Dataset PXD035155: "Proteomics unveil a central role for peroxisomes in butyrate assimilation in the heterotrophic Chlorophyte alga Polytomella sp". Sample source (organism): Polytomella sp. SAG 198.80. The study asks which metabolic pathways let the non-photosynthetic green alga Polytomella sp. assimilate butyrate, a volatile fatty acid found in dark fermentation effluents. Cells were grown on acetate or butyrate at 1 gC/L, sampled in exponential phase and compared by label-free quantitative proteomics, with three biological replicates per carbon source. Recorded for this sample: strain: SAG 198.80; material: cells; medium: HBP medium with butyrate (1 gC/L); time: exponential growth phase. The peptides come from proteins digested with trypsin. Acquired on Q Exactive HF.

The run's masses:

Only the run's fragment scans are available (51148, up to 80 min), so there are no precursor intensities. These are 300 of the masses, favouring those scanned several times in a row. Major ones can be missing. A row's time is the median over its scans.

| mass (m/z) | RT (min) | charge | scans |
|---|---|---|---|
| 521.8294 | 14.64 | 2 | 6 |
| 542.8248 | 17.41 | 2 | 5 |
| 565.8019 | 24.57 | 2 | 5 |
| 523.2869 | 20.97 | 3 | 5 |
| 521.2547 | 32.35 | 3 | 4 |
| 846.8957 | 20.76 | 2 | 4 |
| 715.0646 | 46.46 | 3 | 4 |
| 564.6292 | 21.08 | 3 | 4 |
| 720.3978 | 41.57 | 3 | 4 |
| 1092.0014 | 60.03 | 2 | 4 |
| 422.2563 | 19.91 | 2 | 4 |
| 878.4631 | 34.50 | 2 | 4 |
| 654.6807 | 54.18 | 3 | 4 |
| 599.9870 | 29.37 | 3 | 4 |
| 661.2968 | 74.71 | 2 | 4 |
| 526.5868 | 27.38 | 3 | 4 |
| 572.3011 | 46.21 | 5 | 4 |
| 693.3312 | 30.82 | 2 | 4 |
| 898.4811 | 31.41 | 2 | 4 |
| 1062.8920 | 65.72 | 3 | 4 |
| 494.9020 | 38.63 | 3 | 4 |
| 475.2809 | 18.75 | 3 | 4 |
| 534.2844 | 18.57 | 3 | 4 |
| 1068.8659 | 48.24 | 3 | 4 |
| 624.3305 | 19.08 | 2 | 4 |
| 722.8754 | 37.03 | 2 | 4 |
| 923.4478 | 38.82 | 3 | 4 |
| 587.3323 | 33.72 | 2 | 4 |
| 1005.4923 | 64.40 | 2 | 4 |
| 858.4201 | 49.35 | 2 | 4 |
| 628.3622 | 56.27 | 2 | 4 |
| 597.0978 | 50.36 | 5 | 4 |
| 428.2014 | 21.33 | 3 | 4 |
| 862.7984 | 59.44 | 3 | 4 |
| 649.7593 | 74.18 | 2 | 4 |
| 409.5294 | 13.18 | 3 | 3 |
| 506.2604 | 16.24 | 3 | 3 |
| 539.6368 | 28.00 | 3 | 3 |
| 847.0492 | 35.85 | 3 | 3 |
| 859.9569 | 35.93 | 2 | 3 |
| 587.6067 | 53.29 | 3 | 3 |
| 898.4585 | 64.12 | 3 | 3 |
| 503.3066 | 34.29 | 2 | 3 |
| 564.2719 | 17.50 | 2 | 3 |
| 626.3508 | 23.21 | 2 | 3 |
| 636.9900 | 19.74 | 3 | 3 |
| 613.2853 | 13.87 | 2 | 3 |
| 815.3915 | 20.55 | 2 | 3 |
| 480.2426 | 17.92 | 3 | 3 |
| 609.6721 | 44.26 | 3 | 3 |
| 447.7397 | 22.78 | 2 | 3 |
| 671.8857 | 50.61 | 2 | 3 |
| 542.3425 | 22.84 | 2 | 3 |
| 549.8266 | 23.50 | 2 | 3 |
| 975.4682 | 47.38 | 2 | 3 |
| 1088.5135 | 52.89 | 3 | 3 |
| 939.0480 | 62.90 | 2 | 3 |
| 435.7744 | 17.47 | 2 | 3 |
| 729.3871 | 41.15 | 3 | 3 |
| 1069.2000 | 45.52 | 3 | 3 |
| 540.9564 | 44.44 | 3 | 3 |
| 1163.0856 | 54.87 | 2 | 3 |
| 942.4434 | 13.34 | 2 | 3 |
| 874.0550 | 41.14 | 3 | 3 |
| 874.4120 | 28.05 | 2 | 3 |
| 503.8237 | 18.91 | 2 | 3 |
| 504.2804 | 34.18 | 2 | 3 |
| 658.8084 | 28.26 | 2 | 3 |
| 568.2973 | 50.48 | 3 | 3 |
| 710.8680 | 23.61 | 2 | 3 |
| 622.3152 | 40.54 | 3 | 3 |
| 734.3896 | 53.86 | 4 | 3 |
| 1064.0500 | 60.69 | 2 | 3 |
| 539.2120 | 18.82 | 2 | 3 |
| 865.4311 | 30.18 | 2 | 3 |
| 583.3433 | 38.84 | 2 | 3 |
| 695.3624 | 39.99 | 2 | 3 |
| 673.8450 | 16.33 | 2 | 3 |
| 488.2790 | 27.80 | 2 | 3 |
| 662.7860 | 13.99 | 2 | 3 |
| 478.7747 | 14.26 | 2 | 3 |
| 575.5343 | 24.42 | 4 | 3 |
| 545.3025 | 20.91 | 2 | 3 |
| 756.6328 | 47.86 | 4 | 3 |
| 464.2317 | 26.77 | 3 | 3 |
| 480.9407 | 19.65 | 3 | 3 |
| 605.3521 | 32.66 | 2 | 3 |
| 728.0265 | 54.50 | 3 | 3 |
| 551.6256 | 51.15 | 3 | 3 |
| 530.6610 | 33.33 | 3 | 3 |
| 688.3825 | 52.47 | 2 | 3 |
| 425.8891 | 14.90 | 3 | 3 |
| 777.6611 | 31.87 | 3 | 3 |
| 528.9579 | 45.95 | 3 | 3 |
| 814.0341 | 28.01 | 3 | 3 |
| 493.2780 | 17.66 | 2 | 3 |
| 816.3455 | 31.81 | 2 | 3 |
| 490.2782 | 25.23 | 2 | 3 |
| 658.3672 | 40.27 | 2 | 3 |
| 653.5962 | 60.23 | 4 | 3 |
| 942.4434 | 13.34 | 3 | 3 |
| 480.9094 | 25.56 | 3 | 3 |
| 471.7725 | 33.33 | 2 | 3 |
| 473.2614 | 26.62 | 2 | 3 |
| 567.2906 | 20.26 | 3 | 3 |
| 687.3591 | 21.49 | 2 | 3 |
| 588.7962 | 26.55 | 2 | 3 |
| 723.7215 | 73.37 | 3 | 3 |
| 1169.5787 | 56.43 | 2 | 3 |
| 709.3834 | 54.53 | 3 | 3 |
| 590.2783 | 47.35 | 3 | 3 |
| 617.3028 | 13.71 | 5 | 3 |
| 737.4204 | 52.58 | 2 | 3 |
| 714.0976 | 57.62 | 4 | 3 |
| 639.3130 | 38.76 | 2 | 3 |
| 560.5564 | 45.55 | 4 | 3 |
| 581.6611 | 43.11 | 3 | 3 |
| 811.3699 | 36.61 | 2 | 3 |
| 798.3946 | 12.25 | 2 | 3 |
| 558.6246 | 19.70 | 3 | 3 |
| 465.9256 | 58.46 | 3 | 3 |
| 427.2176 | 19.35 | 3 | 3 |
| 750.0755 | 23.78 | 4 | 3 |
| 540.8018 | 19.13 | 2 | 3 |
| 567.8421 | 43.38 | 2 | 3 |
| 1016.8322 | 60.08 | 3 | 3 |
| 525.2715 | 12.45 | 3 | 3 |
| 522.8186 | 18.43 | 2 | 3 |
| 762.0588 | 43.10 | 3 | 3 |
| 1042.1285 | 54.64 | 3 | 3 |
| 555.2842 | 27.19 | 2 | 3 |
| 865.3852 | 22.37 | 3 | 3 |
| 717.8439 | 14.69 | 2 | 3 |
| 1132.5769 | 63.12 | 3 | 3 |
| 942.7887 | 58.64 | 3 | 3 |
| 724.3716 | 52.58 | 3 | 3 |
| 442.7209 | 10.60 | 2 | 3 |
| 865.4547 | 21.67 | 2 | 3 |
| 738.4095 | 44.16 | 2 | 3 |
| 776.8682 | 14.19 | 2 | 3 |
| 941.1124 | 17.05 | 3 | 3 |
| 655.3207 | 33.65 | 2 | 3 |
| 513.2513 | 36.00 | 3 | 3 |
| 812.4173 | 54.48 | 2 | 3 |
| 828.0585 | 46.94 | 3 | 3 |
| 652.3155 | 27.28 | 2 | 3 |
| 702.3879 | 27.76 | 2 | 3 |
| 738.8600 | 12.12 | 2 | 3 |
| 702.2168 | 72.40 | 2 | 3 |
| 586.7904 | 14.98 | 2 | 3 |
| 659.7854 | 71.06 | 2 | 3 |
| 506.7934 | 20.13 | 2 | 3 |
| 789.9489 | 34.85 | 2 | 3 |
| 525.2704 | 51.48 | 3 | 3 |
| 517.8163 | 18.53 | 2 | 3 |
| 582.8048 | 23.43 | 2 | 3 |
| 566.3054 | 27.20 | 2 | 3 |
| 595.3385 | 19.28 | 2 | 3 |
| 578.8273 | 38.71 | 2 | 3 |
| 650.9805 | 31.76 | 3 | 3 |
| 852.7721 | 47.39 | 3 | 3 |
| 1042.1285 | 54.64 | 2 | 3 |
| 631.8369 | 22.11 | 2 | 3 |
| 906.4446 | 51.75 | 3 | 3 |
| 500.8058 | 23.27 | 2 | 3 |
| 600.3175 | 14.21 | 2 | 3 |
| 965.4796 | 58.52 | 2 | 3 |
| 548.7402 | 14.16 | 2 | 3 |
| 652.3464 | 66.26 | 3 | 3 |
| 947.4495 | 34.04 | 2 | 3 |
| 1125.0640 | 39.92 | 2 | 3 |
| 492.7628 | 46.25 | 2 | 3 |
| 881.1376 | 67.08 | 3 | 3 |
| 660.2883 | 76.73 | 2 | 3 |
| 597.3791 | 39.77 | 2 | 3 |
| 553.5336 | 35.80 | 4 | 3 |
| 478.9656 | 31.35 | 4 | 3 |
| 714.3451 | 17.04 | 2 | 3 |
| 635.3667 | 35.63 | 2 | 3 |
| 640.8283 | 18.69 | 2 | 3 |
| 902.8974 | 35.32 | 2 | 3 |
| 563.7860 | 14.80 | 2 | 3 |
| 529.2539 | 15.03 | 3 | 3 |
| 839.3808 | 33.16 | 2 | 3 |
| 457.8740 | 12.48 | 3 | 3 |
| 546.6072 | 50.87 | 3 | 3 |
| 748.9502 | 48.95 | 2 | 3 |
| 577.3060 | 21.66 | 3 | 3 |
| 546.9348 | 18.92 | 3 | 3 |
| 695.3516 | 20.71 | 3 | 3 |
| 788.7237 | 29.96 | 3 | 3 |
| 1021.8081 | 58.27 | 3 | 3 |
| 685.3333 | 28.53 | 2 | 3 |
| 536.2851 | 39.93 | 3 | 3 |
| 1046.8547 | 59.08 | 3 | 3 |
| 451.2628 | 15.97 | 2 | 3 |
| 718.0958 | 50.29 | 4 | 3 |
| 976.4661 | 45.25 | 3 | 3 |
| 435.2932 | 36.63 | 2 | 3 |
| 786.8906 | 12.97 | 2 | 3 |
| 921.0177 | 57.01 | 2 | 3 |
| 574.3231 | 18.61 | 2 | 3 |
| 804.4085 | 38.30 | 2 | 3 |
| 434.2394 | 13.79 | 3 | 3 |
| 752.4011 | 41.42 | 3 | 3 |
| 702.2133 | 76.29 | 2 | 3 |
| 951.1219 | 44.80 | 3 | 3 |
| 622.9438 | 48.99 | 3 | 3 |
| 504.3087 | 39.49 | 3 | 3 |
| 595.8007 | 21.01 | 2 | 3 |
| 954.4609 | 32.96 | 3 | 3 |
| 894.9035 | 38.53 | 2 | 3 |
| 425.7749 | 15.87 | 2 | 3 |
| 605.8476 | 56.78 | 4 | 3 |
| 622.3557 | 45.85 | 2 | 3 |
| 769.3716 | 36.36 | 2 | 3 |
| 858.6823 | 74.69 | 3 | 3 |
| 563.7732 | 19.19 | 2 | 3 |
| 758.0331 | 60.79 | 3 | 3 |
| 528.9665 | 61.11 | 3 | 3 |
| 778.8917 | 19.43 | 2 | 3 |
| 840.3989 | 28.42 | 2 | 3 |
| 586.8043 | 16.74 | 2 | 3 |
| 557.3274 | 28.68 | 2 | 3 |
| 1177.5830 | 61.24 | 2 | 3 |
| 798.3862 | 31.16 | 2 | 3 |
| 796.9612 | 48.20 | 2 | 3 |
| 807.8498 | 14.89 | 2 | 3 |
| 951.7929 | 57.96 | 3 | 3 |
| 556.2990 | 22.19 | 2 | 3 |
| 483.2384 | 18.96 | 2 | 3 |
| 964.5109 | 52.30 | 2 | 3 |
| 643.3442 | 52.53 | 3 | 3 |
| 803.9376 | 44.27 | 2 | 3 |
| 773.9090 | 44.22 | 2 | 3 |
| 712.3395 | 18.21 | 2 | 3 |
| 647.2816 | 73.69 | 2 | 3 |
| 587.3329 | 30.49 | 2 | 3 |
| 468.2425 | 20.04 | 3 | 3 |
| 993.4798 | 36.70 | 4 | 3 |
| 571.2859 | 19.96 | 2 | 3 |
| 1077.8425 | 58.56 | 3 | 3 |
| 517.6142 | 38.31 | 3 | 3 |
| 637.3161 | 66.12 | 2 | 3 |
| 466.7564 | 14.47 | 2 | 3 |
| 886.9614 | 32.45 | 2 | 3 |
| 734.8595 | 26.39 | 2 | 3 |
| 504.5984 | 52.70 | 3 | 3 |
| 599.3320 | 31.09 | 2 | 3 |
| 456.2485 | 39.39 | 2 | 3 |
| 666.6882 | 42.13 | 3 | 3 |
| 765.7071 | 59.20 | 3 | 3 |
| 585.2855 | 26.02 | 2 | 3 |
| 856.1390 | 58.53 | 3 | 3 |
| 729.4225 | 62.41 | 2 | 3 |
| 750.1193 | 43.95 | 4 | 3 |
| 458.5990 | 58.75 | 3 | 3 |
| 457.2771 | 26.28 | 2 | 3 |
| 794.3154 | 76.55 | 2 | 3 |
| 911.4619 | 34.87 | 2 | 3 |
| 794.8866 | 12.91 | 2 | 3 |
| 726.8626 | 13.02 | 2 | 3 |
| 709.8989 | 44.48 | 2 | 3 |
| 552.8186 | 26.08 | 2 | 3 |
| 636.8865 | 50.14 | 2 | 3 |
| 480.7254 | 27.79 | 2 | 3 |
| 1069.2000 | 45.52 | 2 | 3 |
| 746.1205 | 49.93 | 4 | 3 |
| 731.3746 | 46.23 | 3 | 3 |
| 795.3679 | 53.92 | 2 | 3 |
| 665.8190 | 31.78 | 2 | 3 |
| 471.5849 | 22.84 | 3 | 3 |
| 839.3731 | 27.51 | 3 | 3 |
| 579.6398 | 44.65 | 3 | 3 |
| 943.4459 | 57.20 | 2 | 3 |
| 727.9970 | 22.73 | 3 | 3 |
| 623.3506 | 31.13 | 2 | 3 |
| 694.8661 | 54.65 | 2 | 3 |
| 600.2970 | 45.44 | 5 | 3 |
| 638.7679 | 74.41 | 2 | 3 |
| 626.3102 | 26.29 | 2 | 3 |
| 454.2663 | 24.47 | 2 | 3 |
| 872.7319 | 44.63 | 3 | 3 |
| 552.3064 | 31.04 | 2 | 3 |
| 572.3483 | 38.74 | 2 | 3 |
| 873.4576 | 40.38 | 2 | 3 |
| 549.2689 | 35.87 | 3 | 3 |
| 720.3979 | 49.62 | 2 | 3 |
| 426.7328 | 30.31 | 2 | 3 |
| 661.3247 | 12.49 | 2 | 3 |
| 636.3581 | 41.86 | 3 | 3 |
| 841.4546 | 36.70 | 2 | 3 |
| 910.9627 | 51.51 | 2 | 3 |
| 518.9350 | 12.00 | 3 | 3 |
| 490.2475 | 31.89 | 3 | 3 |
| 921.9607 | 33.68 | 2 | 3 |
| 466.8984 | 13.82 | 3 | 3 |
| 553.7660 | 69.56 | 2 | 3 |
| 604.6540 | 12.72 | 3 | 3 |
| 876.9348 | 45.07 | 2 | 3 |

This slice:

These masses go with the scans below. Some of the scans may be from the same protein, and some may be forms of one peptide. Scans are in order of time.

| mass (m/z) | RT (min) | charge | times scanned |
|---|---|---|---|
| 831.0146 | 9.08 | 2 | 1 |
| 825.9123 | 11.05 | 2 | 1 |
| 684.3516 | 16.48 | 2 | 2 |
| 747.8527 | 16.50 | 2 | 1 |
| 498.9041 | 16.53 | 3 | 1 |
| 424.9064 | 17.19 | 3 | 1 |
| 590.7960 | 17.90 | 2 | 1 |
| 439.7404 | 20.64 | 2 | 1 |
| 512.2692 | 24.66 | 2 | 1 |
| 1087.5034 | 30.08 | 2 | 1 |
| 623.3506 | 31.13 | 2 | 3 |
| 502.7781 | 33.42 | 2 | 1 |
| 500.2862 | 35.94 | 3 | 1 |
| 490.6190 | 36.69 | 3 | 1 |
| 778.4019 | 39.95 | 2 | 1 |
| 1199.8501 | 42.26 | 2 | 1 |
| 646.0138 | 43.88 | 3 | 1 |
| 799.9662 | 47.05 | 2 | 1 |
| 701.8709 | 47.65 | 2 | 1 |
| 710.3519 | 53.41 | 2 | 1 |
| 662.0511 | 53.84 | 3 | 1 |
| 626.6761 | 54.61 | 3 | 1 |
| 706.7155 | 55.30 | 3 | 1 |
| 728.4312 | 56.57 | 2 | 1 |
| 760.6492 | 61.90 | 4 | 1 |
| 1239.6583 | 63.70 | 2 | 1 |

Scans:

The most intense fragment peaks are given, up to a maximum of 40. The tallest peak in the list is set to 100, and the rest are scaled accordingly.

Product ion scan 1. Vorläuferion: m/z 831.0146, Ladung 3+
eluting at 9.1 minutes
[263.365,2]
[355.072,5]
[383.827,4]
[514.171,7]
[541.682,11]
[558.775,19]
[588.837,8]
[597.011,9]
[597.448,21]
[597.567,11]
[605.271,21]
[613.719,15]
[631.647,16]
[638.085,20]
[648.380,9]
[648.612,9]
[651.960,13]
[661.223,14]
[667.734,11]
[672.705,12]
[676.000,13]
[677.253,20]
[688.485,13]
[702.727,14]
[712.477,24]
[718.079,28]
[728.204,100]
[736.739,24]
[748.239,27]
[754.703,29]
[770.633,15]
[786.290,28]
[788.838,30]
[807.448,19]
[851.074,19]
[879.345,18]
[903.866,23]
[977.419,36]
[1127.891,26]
Ion assignments: none
What it could be: not identified

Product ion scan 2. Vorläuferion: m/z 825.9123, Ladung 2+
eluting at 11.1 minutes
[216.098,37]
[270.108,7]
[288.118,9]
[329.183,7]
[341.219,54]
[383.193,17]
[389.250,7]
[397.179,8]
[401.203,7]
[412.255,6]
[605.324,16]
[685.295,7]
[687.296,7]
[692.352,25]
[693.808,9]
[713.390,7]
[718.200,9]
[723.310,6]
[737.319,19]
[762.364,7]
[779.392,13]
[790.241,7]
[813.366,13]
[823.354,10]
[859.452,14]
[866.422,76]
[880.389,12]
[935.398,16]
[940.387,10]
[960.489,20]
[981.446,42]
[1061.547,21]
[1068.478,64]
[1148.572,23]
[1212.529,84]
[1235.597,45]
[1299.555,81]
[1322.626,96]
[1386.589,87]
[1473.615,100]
Ion assignments:
- y3 +PPK, 341.219
- y4 +A, 412.255
- y9, 859.452
- y10 +T, 960.489
- y11 +T, 1061.547
- y12 +S, 1148.572
- y13 +S, 1235.597
- y14 +S, 1322.626
- b2 +TN, 216.098
- b3 +I, 329.183
What it could be:
1. TNISSSTTSTASTAPPK [0.99]
Source protein: ATP adenylyltransferase (PPAR00522_LOCUS15695, A0A7S0YL58, Polytomella parva)

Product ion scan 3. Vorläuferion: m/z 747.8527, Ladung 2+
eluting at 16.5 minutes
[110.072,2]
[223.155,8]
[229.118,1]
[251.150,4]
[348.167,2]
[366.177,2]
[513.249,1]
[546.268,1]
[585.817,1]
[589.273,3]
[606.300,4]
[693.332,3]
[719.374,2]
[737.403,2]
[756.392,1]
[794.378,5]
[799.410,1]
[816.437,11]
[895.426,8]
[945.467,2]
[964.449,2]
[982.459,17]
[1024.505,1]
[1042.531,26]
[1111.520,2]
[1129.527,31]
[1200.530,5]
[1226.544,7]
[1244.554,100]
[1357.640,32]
Ion assignments:
- y6, 606.300
- y7 +S, 693.332
- y8 +T, 794.378
- y9 +T, 895.426
- y10 +S, 982.459
- y11 +F, 1129.527
- y12 +D, 1244.554
- y13 +I, 1357.640
- b2 +HI, 251.150
- b3 +D, 366.177
- b4 +F, 513.249
- y6-NH3, 589.273
- y10-H2O, 964.449
- y11-H2O, 1111.520
- y12-H2O, 1226.544
- b3-H2O, 348.167
- a2, 223.155
- ID internal, 229.118
- Imm-H, 110.072
What it could be:
1. HIDFSTTSPYGGGR [0.99]
Source protein: 40S ribosomal protein S9 (PPAR00522_LOCUS22272, A0A7S0YU52, Polytomella parva)

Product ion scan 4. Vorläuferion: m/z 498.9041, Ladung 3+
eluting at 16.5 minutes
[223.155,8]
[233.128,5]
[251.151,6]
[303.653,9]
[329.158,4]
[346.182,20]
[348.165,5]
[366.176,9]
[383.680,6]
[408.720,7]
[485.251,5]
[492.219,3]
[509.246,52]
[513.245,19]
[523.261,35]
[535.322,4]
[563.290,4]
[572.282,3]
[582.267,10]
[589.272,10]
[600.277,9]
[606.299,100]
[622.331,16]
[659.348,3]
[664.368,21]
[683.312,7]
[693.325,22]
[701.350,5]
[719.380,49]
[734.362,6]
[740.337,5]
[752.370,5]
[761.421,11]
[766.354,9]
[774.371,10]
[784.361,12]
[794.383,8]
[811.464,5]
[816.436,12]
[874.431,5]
Same neutral mass as scan 3, at another charge and at about the same time. The peaks in common include that scan's b2, b3, b4, y6, y7 and y8.
Ion assignments:
- y4, 346.182
- y5 +Y, 509.246
- y6 +P, 606.299
- y6²⁺, 303.653
- y7 +S, 693.325
- y8 +T, 794.383
- b2 +HI, 251.151
- b3 +D, 366.176
- b4 +F, 513.245
- b5 +S, 600.277
- y4-NH3, 329.158
- y5-NH3, 492.219
- y6-NH3, 589.272
- b3-H2O, 348.165
- b5-H2O, 582.267
- b6-H2O, 683.312
- b7-H2O, 784.361
- a2, 223.155
- a4, 485.251
- a5, 572.282
What it could be:
1. HIDFSTTSPYGGGR [0.99]
Source protein: 40S ribosomal protein S9 (PPAR00522_LOCUS22272, A0A7S0YU52, Polytomella parva)

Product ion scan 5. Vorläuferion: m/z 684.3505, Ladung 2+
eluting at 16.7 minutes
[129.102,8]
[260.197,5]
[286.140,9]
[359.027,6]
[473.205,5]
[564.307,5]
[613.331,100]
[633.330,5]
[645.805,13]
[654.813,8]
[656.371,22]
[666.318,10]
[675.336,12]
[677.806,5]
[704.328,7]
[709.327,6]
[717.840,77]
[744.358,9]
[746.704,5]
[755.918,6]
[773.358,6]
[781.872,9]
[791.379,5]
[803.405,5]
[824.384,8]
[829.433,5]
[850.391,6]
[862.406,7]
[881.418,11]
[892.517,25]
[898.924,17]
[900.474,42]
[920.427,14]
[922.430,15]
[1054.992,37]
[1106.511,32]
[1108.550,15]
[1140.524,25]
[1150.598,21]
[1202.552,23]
Ion assignments: none
What it could be: unknown

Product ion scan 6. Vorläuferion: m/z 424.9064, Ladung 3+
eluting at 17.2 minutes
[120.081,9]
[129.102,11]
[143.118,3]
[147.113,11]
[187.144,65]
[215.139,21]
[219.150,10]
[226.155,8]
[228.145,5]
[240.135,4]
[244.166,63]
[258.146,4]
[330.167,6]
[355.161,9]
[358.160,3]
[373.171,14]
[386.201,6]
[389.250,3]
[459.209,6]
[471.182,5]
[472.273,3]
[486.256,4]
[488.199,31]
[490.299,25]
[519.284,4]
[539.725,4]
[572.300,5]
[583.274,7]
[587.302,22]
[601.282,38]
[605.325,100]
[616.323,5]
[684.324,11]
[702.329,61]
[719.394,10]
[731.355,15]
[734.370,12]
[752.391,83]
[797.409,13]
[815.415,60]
Ion assignments:
- y1 +K, 147.113
- y2 +P, 244.166
- y6, 731.355
- b2 +TL, 215.139
- y1-H2O, 129.102
- y2-H2O, 226.155
- a2, 187.144
- TLD internal, 330.167
- DEK-H2O internal, 355.161
- LDE internal, 358.160
- DEK internal, 373.171
- TLDE internal, 459.209
- LDEK internal, 486.256
- DEKD internal, 488.199
What it could be:
1. TLLTLDEKDPK [0.99]
Source protein: 40S ribosomal protein S9 (PPAR00522_LOCUS22272, A0A7S0YU52, Polytomella parva)

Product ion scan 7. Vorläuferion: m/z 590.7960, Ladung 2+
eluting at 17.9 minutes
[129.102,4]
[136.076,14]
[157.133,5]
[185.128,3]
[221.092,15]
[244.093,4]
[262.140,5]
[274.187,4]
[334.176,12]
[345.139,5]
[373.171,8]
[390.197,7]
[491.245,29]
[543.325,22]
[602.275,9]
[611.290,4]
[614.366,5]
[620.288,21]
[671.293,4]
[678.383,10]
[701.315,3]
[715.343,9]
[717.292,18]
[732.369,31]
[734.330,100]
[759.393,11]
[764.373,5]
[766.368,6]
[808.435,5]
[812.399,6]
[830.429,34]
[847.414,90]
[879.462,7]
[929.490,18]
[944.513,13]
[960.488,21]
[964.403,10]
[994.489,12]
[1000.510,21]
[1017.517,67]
Ion assignments:
- y2 +DK, 262.140
- y3 +Q, 390.197
- y4 +T, 491.245
- y5 +E, 620.288
- y6 +N, 734.330
- y7 +L, 847.414
- y9 +GL, 1017.517
- b2 +YG, 221.092
- b3 +L, 334.176
- y1-H2O, 129.102
- y3-NH3, 373.171
- y5-H2O, 602.275
- NE internal, 244.093
- NET internal, 345.139
- Imm-Y, 136.076
What it could be:
1. YGLLNETQDK [0.99]
Source protein: 40S ribosomal protein S9 (PPAR00522_LOCUS22272, A0A7S0YU52, Polytomella parva)

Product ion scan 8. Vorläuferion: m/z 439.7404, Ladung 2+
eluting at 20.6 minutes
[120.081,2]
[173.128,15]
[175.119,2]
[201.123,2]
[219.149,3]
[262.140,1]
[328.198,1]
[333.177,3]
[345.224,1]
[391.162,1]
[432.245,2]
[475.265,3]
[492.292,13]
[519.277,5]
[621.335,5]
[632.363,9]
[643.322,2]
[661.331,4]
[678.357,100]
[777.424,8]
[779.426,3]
Ion assignments:
- y1 +R, 175.119
- y3 +GL, 345.224
- y4 +F, 492.292
- y5 +E, 621.335
- y6 +G, 678.357
- y7 +V, 777.424
- b2 +TV, 201.123
- y3-NH3, 328.198
- y4-NH3, 475.265
- y6-NH3, 661.331
- a2, 173.128
- GEFG internal, 391.162
- Imm-F, 120.081
What it could be:
1. TVGEFGLR [0.99]
Source protein: 40S ribosomal protein S9 (PPAR00522_LOCUS22272, A0A7S0YU52, Polytomella parva)

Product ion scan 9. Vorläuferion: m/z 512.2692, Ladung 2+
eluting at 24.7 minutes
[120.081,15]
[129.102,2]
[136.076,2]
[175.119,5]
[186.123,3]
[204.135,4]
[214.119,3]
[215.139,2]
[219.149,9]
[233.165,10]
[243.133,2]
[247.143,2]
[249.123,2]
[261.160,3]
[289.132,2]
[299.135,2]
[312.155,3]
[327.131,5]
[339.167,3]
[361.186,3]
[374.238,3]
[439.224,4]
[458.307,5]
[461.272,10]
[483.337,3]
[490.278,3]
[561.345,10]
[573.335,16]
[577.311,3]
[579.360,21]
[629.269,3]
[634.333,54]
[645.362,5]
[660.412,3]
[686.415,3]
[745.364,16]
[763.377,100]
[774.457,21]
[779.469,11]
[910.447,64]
Ion assignments:
- y1 +R, 175.119
- y4 +ALM, 490.278
- y5 +S, 577.311
- y6 +G, 634.333
- y7 +E, 763.377
- y8 +F, 910.447
- b2 +IF, 261.160
- y2-NH3, 289.132
- y7-H2O, 745.364
- a2, 233.165
- Imm-F, 120.081
What it could be:
1. IFEGSALMR [0.99]
Source protein: 40S ribosomal protein S9 (PPAR00522_LOCUS22272, A0A7S0YU52, Polytomella parva)

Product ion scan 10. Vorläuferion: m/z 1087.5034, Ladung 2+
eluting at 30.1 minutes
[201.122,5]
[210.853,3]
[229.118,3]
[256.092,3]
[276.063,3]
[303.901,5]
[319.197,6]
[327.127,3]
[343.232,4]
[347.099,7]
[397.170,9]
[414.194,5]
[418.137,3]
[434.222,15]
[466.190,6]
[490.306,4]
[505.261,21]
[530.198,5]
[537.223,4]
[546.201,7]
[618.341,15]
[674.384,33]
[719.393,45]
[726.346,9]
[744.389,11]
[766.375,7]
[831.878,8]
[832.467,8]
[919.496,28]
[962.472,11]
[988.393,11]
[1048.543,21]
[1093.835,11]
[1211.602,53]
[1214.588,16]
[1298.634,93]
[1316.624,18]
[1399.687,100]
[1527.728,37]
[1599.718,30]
Ion assignments:
- y3 +ATK, 319.197
- y4 +D, 434.222
- y5 +A, 505.261
- y6 +L, 618.341
- y7 +T, 719.393
- y8 +L, 832.467
- y9 +S, 919.496
- y10 +E, 1048.543
- y11 +Y, 1211.602
- y12 +S, 1298.634
- y13 +T, 1399.687
- y14 +Q, 1527.728
- b2 +EV, 229.118
- b4-H2O, 397.170
- a2, 201.122
- DC[+57.0215] internal, 276.063
- ADC[+57.0215] internal, 347.099
- ADC[+57.0215]A internal, 418.137
What it could be:
1. EVADC[+57.0215]AQTSYESLTLADATK as its M+1 isotope [0.99]
Source protein: CSN8/PSMD8/EIF3K domain-containing protein (PPAR00522_LOCUS17846, A0A6U0XYY1, Polytomella parva)

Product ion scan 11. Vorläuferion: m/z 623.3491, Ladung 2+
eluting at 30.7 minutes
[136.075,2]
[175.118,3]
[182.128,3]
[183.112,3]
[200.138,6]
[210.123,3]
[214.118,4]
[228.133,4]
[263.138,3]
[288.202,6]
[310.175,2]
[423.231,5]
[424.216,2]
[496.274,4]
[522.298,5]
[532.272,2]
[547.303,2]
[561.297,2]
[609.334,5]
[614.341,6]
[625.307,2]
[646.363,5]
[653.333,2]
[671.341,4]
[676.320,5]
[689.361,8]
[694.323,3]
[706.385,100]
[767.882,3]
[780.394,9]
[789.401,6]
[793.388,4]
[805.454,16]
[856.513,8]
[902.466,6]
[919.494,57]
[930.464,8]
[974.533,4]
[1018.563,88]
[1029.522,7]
Ion assignments:
- y1 +R, 175.118
- y4 +FTV, 522.298
- y5 +S, 609.334
- y6 +P, 706.385
- y7 +V, 805.454
- y8 +N, 919.494
- y9 +V, 1018.563
- b2 +QV, 228.133
- y6-NH3, 689.361
- y8-NH3, 902.466
- b2-H2O, 210.123
- b3-NH3, 310.175
- b4-H2O, 423.231
- b4-NH3, 424.216
- a2, 200.138
- prec-H2O²⁺, 614.341
- VN internal, 214.118
- PSFTV internal, 532.272
What it could be:
1. QVVNVPSFTVR [0.99]
Source protein: 40S ribosomal protein S9 (PPAR00522_LOCUS22272, A0A7S0YU52, Polytomella parva)

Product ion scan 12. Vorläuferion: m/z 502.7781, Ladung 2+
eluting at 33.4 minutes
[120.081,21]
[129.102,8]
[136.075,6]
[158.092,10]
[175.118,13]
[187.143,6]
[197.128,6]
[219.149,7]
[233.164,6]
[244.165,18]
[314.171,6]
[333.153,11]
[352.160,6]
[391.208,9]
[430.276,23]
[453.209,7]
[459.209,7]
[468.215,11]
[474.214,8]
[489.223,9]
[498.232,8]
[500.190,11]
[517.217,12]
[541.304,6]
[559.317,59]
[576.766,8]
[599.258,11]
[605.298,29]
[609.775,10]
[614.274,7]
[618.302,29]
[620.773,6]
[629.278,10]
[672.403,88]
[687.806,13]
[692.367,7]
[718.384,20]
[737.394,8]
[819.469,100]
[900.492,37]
Ion assignments:
- y1 +R, 175.118
- y4 +AIA, 430.276
- y5 +E, 559.317
- y6 +L, 672.403
- y7 +F, 819.469
- b3 +NAF, 333.153
- y5-H2O, 541.304
- a2, 158.092
- LEA internal, 314.171
- Imm-F, 120.081
What it could be:
1. NAFLEAIAR [0.99]
Source protein: Squalene monooxygenase (PPAR00522_LOCUS14785, A0A7S0YK51, Polytomella parva)

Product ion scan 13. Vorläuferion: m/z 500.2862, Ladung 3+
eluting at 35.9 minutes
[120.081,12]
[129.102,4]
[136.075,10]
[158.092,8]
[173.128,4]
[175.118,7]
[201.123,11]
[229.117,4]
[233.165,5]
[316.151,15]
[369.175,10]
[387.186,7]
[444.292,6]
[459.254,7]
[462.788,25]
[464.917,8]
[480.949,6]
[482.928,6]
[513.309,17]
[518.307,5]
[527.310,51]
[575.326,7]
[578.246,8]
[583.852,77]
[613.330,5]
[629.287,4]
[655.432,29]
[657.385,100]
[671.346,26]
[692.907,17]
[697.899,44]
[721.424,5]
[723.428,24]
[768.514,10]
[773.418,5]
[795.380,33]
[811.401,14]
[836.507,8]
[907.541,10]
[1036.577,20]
Ion assignments:
- y1 +R, 175.118
- y5, 513.309
- y9²⁺, 462.788
- y10²⁺ +E, 527.310
- y11²⁺ +L, 583.852
- y12²⁺ +F, 657.385
- y13²⁺ +A, 692.907
- y7-NH3, 723.428
- y8-NH3, 836.507
- y9-NH3, 907.541
- y10-NH3, 1036.577
- y10-H2O²⁺, 518.307
- b6-NH3, 629.287
- a2, 158.092
- Imm-F, 120.081
What it could be:
1. NAFLEAIARPGALR [0.99]
Source protein: Squalene monooxygenase (PPAR00522_LOCUS14785, A0A7S0YK51, Polytomella parva)

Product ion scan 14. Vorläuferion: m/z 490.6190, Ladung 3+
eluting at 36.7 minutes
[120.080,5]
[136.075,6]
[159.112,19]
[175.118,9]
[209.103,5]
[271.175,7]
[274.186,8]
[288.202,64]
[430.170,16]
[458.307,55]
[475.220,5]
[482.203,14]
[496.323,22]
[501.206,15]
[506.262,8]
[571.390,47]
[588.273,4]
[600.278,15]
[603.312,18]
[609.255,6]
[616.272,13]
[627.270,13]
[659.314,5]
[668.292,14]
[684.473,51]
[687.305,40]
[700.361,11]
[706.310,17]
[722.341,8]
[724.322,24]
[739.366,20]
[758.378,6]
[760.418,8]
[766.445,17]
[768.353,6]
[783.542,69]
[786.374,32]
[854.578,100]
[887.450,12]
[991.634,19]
Ion assignments:
- y1 +R, 175.118
- y2 +I, 288.202
- y4 +GI, 458.307
- y5 +L, 571.390
- y6 +I, 684.473
- y7 +V, 783.542
- y8 +A, 854.578
- y9 +H, 991.634
- y9²⁺, 496.323
- b5, 616.272
- b6 +A, 687.305
- b7 +V, 786.374
- y2-NH3, 271.175
- a2, 159.112
- a5, 588.273
- a6, 659.314
- a7, 758.378
- HA internal, 209.103
- YEH internal, 430.170
- YEHA internal, 501.206
- Imm-Y, 136.075
What it could be:
1. SVYEHAVILGIIR [0.99]
Source protein: CSN8/PSMD8/EIF3K domain-containing protein (PPAR00522_LOCUS17846, A0A6U0XYY1, Polytomella parva)

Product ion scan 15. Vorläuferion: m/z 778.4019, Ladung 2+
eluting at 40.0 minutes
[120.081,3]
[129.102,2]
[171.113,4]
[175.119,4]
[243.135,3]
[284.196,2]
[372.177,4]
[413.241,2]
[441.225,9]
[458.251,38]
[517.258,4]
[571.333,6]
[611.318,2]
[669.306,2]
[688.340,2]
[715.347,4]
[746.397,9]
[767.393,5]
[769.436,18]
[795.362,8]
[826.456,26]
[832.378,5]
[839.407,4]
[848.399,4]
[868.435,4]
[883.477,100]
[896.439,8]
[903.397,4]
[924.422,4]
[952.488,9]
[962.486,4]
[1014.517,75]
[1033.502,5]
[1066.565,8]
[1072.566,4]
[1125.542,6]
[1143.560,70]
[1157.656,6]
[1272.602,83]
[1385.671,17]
Ion assignments:
- y1 +R, 175.119
- y3 +PW, 458.251
- y4 +I, 571.333
- y6 +PT, 769.436
- y7 +G, 826.456
- y8 +G, 883.477
- y9 +M, 1014.517
- y10 +E, 1143.560
- y11 +E, 1272.602
- b3 +IAV, 284.196
- b4 +E, 413.241
- y3-NH3, 441.225
- y10-H2O, 1125.542
- AV internal, 171.113
What it could be:
1. IAVEEMGGPTIPWR [0.75]

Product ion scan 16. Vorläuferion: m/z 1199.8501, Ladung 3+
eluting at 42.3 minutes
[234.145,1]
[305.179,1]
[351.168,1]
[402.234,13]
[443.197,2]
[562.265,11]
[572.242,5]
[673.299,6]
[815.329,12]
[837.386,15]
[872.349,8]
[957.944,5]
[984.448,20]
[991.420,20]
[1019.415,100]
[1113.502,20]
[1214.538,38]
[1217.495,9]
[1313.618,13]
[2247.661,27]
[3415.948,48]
Ion assignments:
- y2 +SK, 234.145
- y3 +A, 305.179
- y4 +P, 402.234
- y5 +C[+57.0215], 562.265
- y7 +FQ, 837.386
- y8 +F, 984.448
- y9 +E, 1113.502
- y10 +T, 1214.538
- y11 +V, 1313.618
- b4, 443.197
- b5 +E, 572.242
- b8 +GAD, 815.329
- b9 +G, 872.349
- b10 +F, 1019.415
- b12 +PT, 1217.495
- y6-NH3, 673.299
- a10, 991.420
What it could be:
1. HAAYEGADGFPTSTTSASADTDEVTEFFQC[+57.0215]PASK as its M+2 isotope [0.90]
Source protein: WW domain-containing protein (PPAR00522_LOCUS6540, A0A7S0YAY8, Polytomella parva)

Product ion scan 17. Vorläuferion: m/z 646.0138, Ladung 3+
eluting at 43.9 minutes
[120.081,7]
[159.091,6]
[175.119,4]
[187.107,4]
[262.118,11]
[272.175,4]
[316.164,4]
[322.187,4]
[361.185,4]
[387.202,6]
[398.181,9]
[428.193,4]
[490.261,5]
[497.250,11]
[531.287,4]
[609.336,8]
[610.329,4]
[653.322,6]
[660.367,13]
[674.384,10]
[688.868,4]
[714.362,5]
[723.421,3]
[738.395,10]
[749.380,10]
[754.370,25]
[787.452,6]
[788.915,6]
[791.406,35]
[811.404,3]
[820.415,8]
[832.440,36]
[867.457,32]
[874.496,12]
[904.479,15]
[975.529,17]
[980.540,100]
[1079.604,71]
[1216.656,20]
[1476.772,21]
Ion assignments:
- y1 +R, 175.119
- y2 +F, 322.187
- y5 +TTE, 653.322
- y6 +T, 754.370
- y7 +I, 867.457
- y8 +I, 980.540
- y9 +V, 1079.604
- y10 +H, 1216.656
- y12 +PY, 1476.772
- b2 +FN, 262.118
- b3 +V, 361.185
- PYH internal, 398.181
- VPYH internal, 497.250
- PYHVI internal, 610.329
- PYHVII internal, 723.421
- Imm-F, 120.081
What it could be:
1. FNVVPYHVIITTTEFR [0.99]
Source protein: ATP adenylyltransferase (PPAR00522_LOCUS15695, A0A7S0YL58, Polytomella parva)

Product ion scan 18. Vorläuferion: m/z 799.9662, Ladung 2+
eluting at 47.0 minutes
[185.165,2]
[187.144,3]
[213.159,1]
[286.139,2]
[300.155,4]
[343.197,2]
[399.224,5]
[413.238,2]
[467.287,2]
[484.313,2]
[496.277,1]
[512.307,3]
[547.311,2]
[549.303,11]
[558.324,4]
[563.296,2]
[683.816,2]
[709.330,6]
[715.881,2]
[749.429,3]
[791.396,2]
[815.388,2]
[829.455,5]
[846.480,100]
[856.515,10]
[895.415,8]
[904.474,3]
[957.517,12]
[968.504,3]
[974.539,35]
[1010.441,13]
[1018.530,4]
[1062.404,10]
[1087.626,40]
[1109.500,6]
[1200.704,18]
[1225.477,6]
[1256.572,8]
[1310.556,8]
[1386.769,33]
Ion assignments:
- y7, 749.429
- y8 +P, 846.480
- y9 +Q, 974.539
- y10 +L, 1087.626
- y11 +L, 1200.704
- y13 +GE, 1386.769
- b2 +IV, 213.159
- b4 +GE, 399.224
- b5 +L, 512.307
- y8-NH3, 829.455
- y9-NH3, 957.517
- a2, 185.165
- a5, 484.313
- VGE internal, 286.139
- GEL internal, 300.155
- GELL internal, 413.238
What it could be:
1. IVGELLQPGGYLALR [0.90]
Source protein: Squalene monooxygenase (PPAR00522_LOCUS14785, A0A7S0YK51, Polytomella parva)

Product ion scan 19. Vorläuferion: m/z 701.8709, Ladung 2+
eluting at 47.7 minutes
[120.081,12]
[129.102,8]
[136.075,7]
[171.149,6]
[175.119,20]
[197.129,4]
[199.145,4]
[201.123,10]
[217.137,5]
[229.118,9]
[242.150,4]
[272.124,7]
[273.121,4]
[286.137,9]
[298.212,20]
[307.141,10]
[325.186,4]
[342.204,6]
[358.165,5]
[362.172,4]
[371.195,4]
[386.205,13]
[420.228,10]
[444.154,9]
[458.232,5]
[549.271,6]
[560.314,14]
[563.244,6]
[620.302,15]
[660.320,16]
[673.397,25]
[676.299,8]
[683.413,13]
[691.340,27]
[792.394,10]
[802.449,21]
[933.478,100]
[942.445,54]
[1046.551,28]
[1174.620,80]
Ion assignments:
- y1 +R, 175.119
- y5, 560.314
- y6 +L, 673.397
- y7 +E, 802.449
- y8 +M, 933.478
- y9 +I, 1046.551
- y11 +GA, 1174.620
- b2 +VE, 229.118
- b3 +G, 286.137
- y8-H2O²⁺, 458.232
- a2, 201.123
- GAI internal, 242.150
- ITGN internal, 386.205
What it could be:
1. VEGAIMELITGNR [0.99]
Source protein: WW domain-containing protein (PPAR00522_LOCUS6540, A0A7S0YAY8, Polytomella parva)

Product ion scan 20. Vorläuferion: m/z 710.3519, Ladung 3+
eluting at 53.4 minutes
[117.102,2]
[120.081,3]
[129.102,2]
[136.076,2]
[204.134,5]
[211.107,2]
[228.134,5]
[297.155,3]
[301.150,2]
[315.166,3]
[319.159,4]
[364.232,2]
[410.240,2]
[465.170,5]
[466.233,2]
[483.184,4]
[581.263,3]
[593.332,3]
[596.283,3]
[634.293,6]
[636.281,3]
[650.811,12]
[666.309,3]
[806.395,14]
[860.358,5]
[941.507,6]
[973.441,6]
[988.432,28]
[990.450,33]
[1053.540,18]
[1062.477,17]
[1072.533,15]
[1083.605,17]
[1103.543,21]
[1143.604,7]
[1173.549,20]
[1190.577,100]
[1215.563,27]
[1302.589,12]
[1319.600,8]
Ion assignments: none
What it could be: none found

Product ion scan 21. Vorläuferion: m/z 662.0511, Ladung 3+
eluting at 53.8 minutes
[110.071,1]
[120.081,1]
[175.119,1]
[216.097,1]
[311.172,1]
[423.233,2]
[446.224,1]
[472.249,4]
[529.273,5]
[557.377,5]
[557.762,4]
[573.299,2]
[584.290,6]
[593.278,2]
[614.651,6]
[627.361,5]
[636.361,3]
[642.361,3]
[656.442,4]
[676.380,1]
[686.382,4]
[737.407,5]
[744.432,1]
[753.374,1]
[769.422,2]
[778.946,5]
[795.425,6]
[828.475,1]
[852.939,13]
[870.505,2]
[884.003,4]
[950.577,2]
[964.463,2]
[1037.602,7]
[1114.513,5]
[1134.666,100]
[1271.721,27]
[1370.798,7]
Ion assignments:
- y1 +R, 175.119
- y5, 557.377
- y6 +V, 656.442
- y8 +FF, 950.577
- y9 +S, 1037.602
- y10 +P, 1134.666
- y11 +H, 1271.721
- y11²⁺, 636.361
- y12 +V, 1370.798
- y14²⁺ +SV, 778.946
- y15²⁺ +V, 828.475
- y11-H2O²⁺, 627.361
- y16-NH3²⁺, 884.003
- b3-H2O, 311.172
- SQ internal, 216.097
- SVVH internal, 423.233
- Imm-H, 110.071
- Imm-F, 120.081
What it could be:
1. LSQVSVVHPSFFVGVLLR [0.99]
Source protein: Squalene monooxygenase (PPAR00522_LOCUS14785, A0A7S0YK51, Polytomella parva)

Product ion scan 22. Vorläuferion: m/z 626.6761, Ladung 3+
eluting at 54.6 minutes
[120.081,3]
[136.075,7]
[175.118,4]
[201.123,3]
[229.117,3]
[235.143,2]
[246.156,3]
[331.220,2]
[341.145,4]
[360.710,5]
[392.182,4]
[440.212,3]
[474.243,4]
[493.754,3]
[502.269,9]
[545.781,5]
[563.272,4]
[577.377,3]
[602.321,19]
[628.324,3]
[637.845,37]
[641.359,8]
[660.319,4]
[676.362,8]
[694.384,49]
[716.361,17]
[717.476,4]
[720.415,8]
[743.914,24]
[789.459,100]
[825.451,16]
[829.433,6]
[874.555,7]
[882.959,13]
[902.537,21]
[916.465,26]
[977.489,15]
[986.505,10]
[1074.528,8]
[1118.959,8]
Ion assignments:
- y1 +R, 175.118
- y2 +R, 331.220
- y5 +FLE, 720.415
- y5²⁺, 360.710
- y8²⁺ +PAD, 502.269
- y9²⁺ +S, 545.781
- y10²⁺ +L, 602.321
- y11²⁺ +A, 637.845
- y12²⁺ +L, 694.384
- y13²⁺ +V, 743.914
- y14²⁺ +Y, 825.451
- y15²⁺ +D, 882.959
- b2 +LD, 229.117
- b3 +Y, 392.182
- y8-NH3, 986.505
- y8-NH3²⁺, 493.754
- a2, 201.123
- Imm-F, 120.081
- Imm-Y, 136.075
What it could be:
1. LDYVLALSPADFLERR [0.99]
Source protein: 40S ribosomal protein S9 (PPAR00522_LOCUS22272, A0A7S0YU52, Polytomella parva)

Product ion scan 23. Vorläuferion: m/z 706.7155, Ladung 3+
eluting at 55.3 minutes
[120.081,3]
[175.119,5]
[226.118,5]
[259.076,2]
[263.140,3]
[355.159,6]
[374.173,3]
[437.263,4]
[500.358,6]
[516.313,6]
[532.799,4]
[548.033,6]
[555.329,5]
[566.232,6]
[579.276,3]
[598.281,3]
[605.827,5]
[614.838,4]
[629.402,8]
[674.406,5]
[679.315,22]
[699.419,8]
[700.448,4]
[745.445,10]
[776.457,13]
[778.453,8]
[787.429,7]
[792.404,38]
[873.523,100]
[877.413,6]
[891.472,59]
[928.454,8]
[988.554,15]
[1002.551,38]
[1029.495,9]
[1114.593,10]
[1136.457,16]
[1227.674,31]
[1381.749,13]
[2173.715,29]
Ion assignments:
- y1 +R, 175.119
- y4 +LLV, 500.358
- y5 +E, 629.402
- y6 +F, 776.457
- y7 +P, 873.523
- y7²⁺, 437.263
- y8 +E, 1002.551
- y10 +PQ, 1227.674
- b7, 566.232
- b8 +L, 679.315
- b9 +L, 792.404
- b10 +V, 891.472
- y10-NH3²⁺, 605.827
- PQ internal, 226.118
- PQE internal, 355.159
- EPF internal, 374.173
- Imm-F, 120.081
What it could be:
1. N[+0.9840]GAGAGHLLVPQEPFELLVR [0.95]
Source protein: Dynamin stalk domain-containing protein (PPAR00522_LOCUS448, A0A7S0Y764, Polytomella parva)

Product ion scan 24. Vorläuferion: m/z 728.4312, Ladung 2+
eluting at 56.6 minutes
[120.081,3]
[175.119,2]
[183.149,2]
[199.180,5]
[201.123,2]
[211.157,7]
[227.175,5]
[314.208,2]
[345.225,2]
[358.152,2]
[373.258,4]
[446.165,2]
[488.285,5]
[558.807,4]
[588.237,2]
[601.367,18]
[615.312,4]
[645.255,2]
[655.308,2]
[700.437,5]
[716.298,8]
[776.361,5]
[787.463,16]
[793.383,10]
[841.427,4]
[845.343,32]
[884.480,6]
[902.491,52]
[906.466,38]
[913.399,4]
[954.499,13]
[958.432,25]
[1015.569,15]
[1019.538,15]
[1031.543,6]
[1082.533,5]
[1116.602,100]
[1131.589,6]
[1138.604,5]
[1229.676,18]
Ion assignments:
- y1 +R, 175.119
- y3 +GI, 345.225
- y6 +W[+31.9898]TE, 793.383
- y7 +I, 906.466
- y9 +PI, 1116.602
- y9²⁺, 558.807
- y10 +L, 1229.676
- b2 +II, 227.175
- y6-NH3, 776.361
- a2, 199.180
What it could be:
1. IILPIIW[+31.9898]TEGIR [0.85]
Source protein: Squalene monooxygenase (PPAR00522_LOCUS14785, A0A7S0YK51, Polytomella parva)

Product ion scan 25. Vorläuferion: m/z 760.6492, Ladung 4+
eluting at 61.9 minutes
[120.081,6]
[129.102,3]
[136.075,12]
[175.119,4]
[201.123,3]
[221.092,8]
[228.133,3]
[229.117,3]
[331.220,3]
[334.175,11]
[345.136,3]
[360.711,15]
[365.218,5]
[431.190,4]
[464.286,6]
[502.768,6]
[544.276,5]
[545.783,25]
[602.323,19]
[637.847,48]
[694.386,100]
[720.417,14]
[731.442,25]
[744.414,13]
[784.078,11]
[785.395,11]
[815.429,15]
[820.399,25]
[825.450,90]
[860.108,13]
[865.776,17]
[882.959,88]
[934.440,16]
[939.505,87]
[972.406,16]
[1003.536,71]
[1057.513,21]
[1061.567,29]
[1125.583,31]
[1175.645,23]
Relative to scan 22, this peptide measures about 1161.56 Da heavier. Recurring here: scan 22's y5, y5²⁺, y9²⁺, y10²⁺, y11²⁺, y12²⁺, y14²⁺ and y15²⁺.
Ion assignments:
- y1 +R, 175.119
- y2 +R, 331.220
- y5 +FLE, 720.417
- y5²⁺, 360.711
- y8 +PAD, 1003.536
- y9²⁺ +S, 545.783
- y10²⁺ +L, 602.323
- y11²⁺ +A, 637.847
- y12²⁺ +L, 694.386
- y14²⁺ +YV, 825.450
- y15²⁺ +D, 882.959
- y16²⁺ +L, 939.505
- y20³⁺, 784.078
- b2 +YG, 221.092
- b3 +L, 334.175
- b5-NH3, 544.276
- LS internal, 201.123
- LN internal, 228.133
- LD internal, 229.117
- PADF internal, 431.190
- Imm-F, 120.081
- Imm-Y, 136.075
What it could be:
1. YGLLNETQDKLDYVLALSPADFLERR [0.99]
Source protein: 40S ribosomal protein S9 (PPAR00522_LOCUS22272, A0A7S0YU52, Polytomella parva)

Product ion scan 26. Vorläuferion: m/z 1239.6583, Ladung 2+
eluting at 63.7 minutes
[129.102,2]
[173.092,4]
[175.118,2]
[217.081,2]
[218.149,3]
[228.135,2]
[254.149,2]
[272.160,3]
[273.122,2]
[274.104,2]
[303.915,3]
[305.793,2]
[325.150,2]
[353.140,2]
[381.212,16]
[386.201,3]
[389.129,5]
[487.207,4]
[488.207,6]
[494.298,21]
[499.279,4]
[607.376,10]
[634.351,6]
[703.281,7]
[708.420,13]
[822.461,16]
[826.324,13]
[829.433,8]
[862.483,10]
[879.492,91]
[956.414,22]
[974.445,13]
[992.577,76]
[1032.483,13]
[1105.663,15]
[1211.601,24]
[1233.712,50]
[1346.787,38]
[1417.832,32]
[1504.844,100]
Ion assignments:
- y2 +AK, 218.149
- y3 +Y, 381.212
- y4 +L, 494.298
- y5 +L, 607.376
- y6 +T, 708.420
- y7 +N, 822.461
- y8 +G, 879.492
- y9 +I, 992.577
- y10 +I, 1105.663
- y11 +Q, 1233.712
- y12 +L, 1346.787
- y13 +A, 1417.832
- y14 +S, 1504.844
- b2 +TA, 173.092
- b3 +V, 272.160
- b10, 974.445
- y1-H2O, 129.102
- y8-NH3, 862.483
- b3-H2O, 254.149
- b10-H2O, 956.414
- SE internal, 217.081
- NL internal, 228.135
- SEG internal, 274.104
- NLSA internal, 386.201
- SEGD internal, 389.129
What it could be:
1. TAVSEGDSNLSALQIIGNTLLYAK [0.99]
Source protein: CSN8/PSMD8/EIF3K domain-containing protein (PPAR00522_LOCUS17846, A0A6U0XYY1, Polytomella parva)

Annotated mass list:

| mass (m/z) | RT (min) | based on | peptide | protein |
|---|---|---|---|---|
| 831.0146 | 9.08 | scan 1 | no label | - |
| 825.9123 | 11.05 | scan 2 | TNISSSTTSTASTAPPK | ATP adenylyltransferase (A0A7S0YL58) |
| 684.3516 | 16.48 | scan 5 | no label | - |
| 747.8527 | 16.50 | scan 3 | HIDFSTTSPYGGGR | 40S ribosomal protein S9 (A0A7S0YU52) |
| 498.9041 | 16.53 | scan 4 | HIDFSTTSPYGGGR | 40S ribosomal protein S9 (A0A7S0YU52) |
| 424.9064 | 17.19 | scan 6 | TLLTLDEKDPK | 40S ribosomal protein S9 (A0A7S0YU52) |
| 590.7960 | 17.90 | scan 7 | YGLLNETQDK | 40S ribosomal protein S9 (A0A7S0YU52) |
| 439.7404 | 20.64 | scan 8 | TVGEFGLR | 40S ribosomal protein S9 (A0A7S0YU52) |
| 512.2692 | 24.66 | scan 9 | IFEGSALMR | 40S ribosomal protein S9 (A0A7S0YU52) |
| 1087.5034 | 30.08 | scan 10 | EVADC[+57.0215]AQTSYESLTLADATK as its M+1 isotope | CSN8/PSMD8/EIF3K domain-containing protein (A0A6U0XYY1) |
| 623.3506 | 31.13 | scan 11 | QVVNVPSFTVR | 40S ribosomal protein S9 (A0A7S0YU52) |
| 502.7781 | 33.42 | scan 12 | NAFLEAIAR | Squalene monooxygenase (A0A7S0YK51) |
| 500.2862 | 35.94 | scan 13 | NAFLEAIARPGALR | Squalene monooxygenase (A0A7S0YK51) |
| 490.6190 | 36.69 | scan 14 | SVYEHAVILGIIR | CSN8/PSMD8/EIF3K domain-containing protein (A0A6U0XYY1) |
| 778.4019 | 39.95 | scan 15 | IAVEEMGGPTIPWR (uncertain) | - |
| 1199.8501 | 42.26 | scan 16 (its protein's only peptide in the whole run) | HAAYEGADGFPTSTTSASADTDEVTEFFQC[+57.0215]PASK as its M+2 isotope | WW domain-containing protein (A0A7S0YAY8) (rests on one peptide) |
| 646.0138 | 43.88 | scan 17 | FNVVPYHVIITTTEFR | ATP adenylyltransferase (A0A7S0YL58) |
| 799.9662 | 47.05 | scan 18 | IVGELLQPGGYLALR | Squalene monooxygenase (A0A7S0YK51) |
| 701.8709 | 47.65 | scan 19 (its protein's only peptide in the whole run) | VEGAIMELITGNR | WW domain-containing protein (A0A7S0YAY8) (rests on one peptide) |
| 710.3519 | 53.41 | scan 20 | no label | - |
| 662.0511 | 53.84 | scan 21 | LSQVSVVHPSFFVGVLLR | Squalene monooxygenase (A0A7S0YK51) |
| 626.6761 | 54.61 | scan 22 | LDYVLALSPADFLERR | 40S ribosomal protein S9 (A0A7S0YU52) |
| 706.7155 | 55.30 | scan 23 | N[+0.9840]GAGAGHLLVPQEPFELLVR | Dynamin stalk domain-containing protein (A0A7S0Y764) |
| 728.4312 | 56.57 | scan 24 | IILPIIW[+31.9898]TEGIR | Squalene monooxygenase (A0A7S0YK51) |
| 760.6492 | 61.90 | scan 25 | YGLLNETQDKLDYVLALSPADFLERR | 40S ribosomal protein S9 (A0A7S0YU52) |
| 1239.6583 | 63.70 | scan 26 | TAVSEGDSNLSALQIIGNTLLYAK | CSN8/PSMD8/EIF3K domain-containing protein (A0A6U0XYY1) |

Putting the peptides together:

- Scans 2 and 17: 2 peptides of ATP adenylyltransferase (PPAR00522_LOCUS15695, A0A7S0YL58, Polytomella parva). These scans cover residues 59-75 and 101-116 of its 355 residues.
- Scans 3, 4, 6, 7, 8, 9, 11, 22 and 25: 8 peptides of 40S ribosomal protein S9 (PPAR00522_LOCUS22272, A0A7S0YU52, Polytomella parva). These scans cover residues 32-39, 60-70, 72-80, 85-110, 141-151 and 157-170 of its 189 residues.
- Scans 10, 14 and 26: 3 peptides of CSN8/PSMD8/EIF3K domain-containing protein (PPAR00522_LOCUS17846, A0A6U0XYY1, Polytomella parva). These scans cover residues 61-73, 187-206 and 242-265 of its 271 residues.
- Scans 12, 13, 18, 21 and 24: 5 peptides of Squalene monooxygenase (PPAR00522_LOCUS14785, A0A7S0YK51, Polytomella parva). These scans cover residues 71-85, 208-225, 290-303 and 474-485 of its 515 residues.
- Scans 16 and 19: 2 peptides of WW domain-containing protein (PPAR00522_LOCUS6540, A0A7S0YAY8, Polytomella parva). These scans cover residues 70-103 and 311-323 of its 455 residues.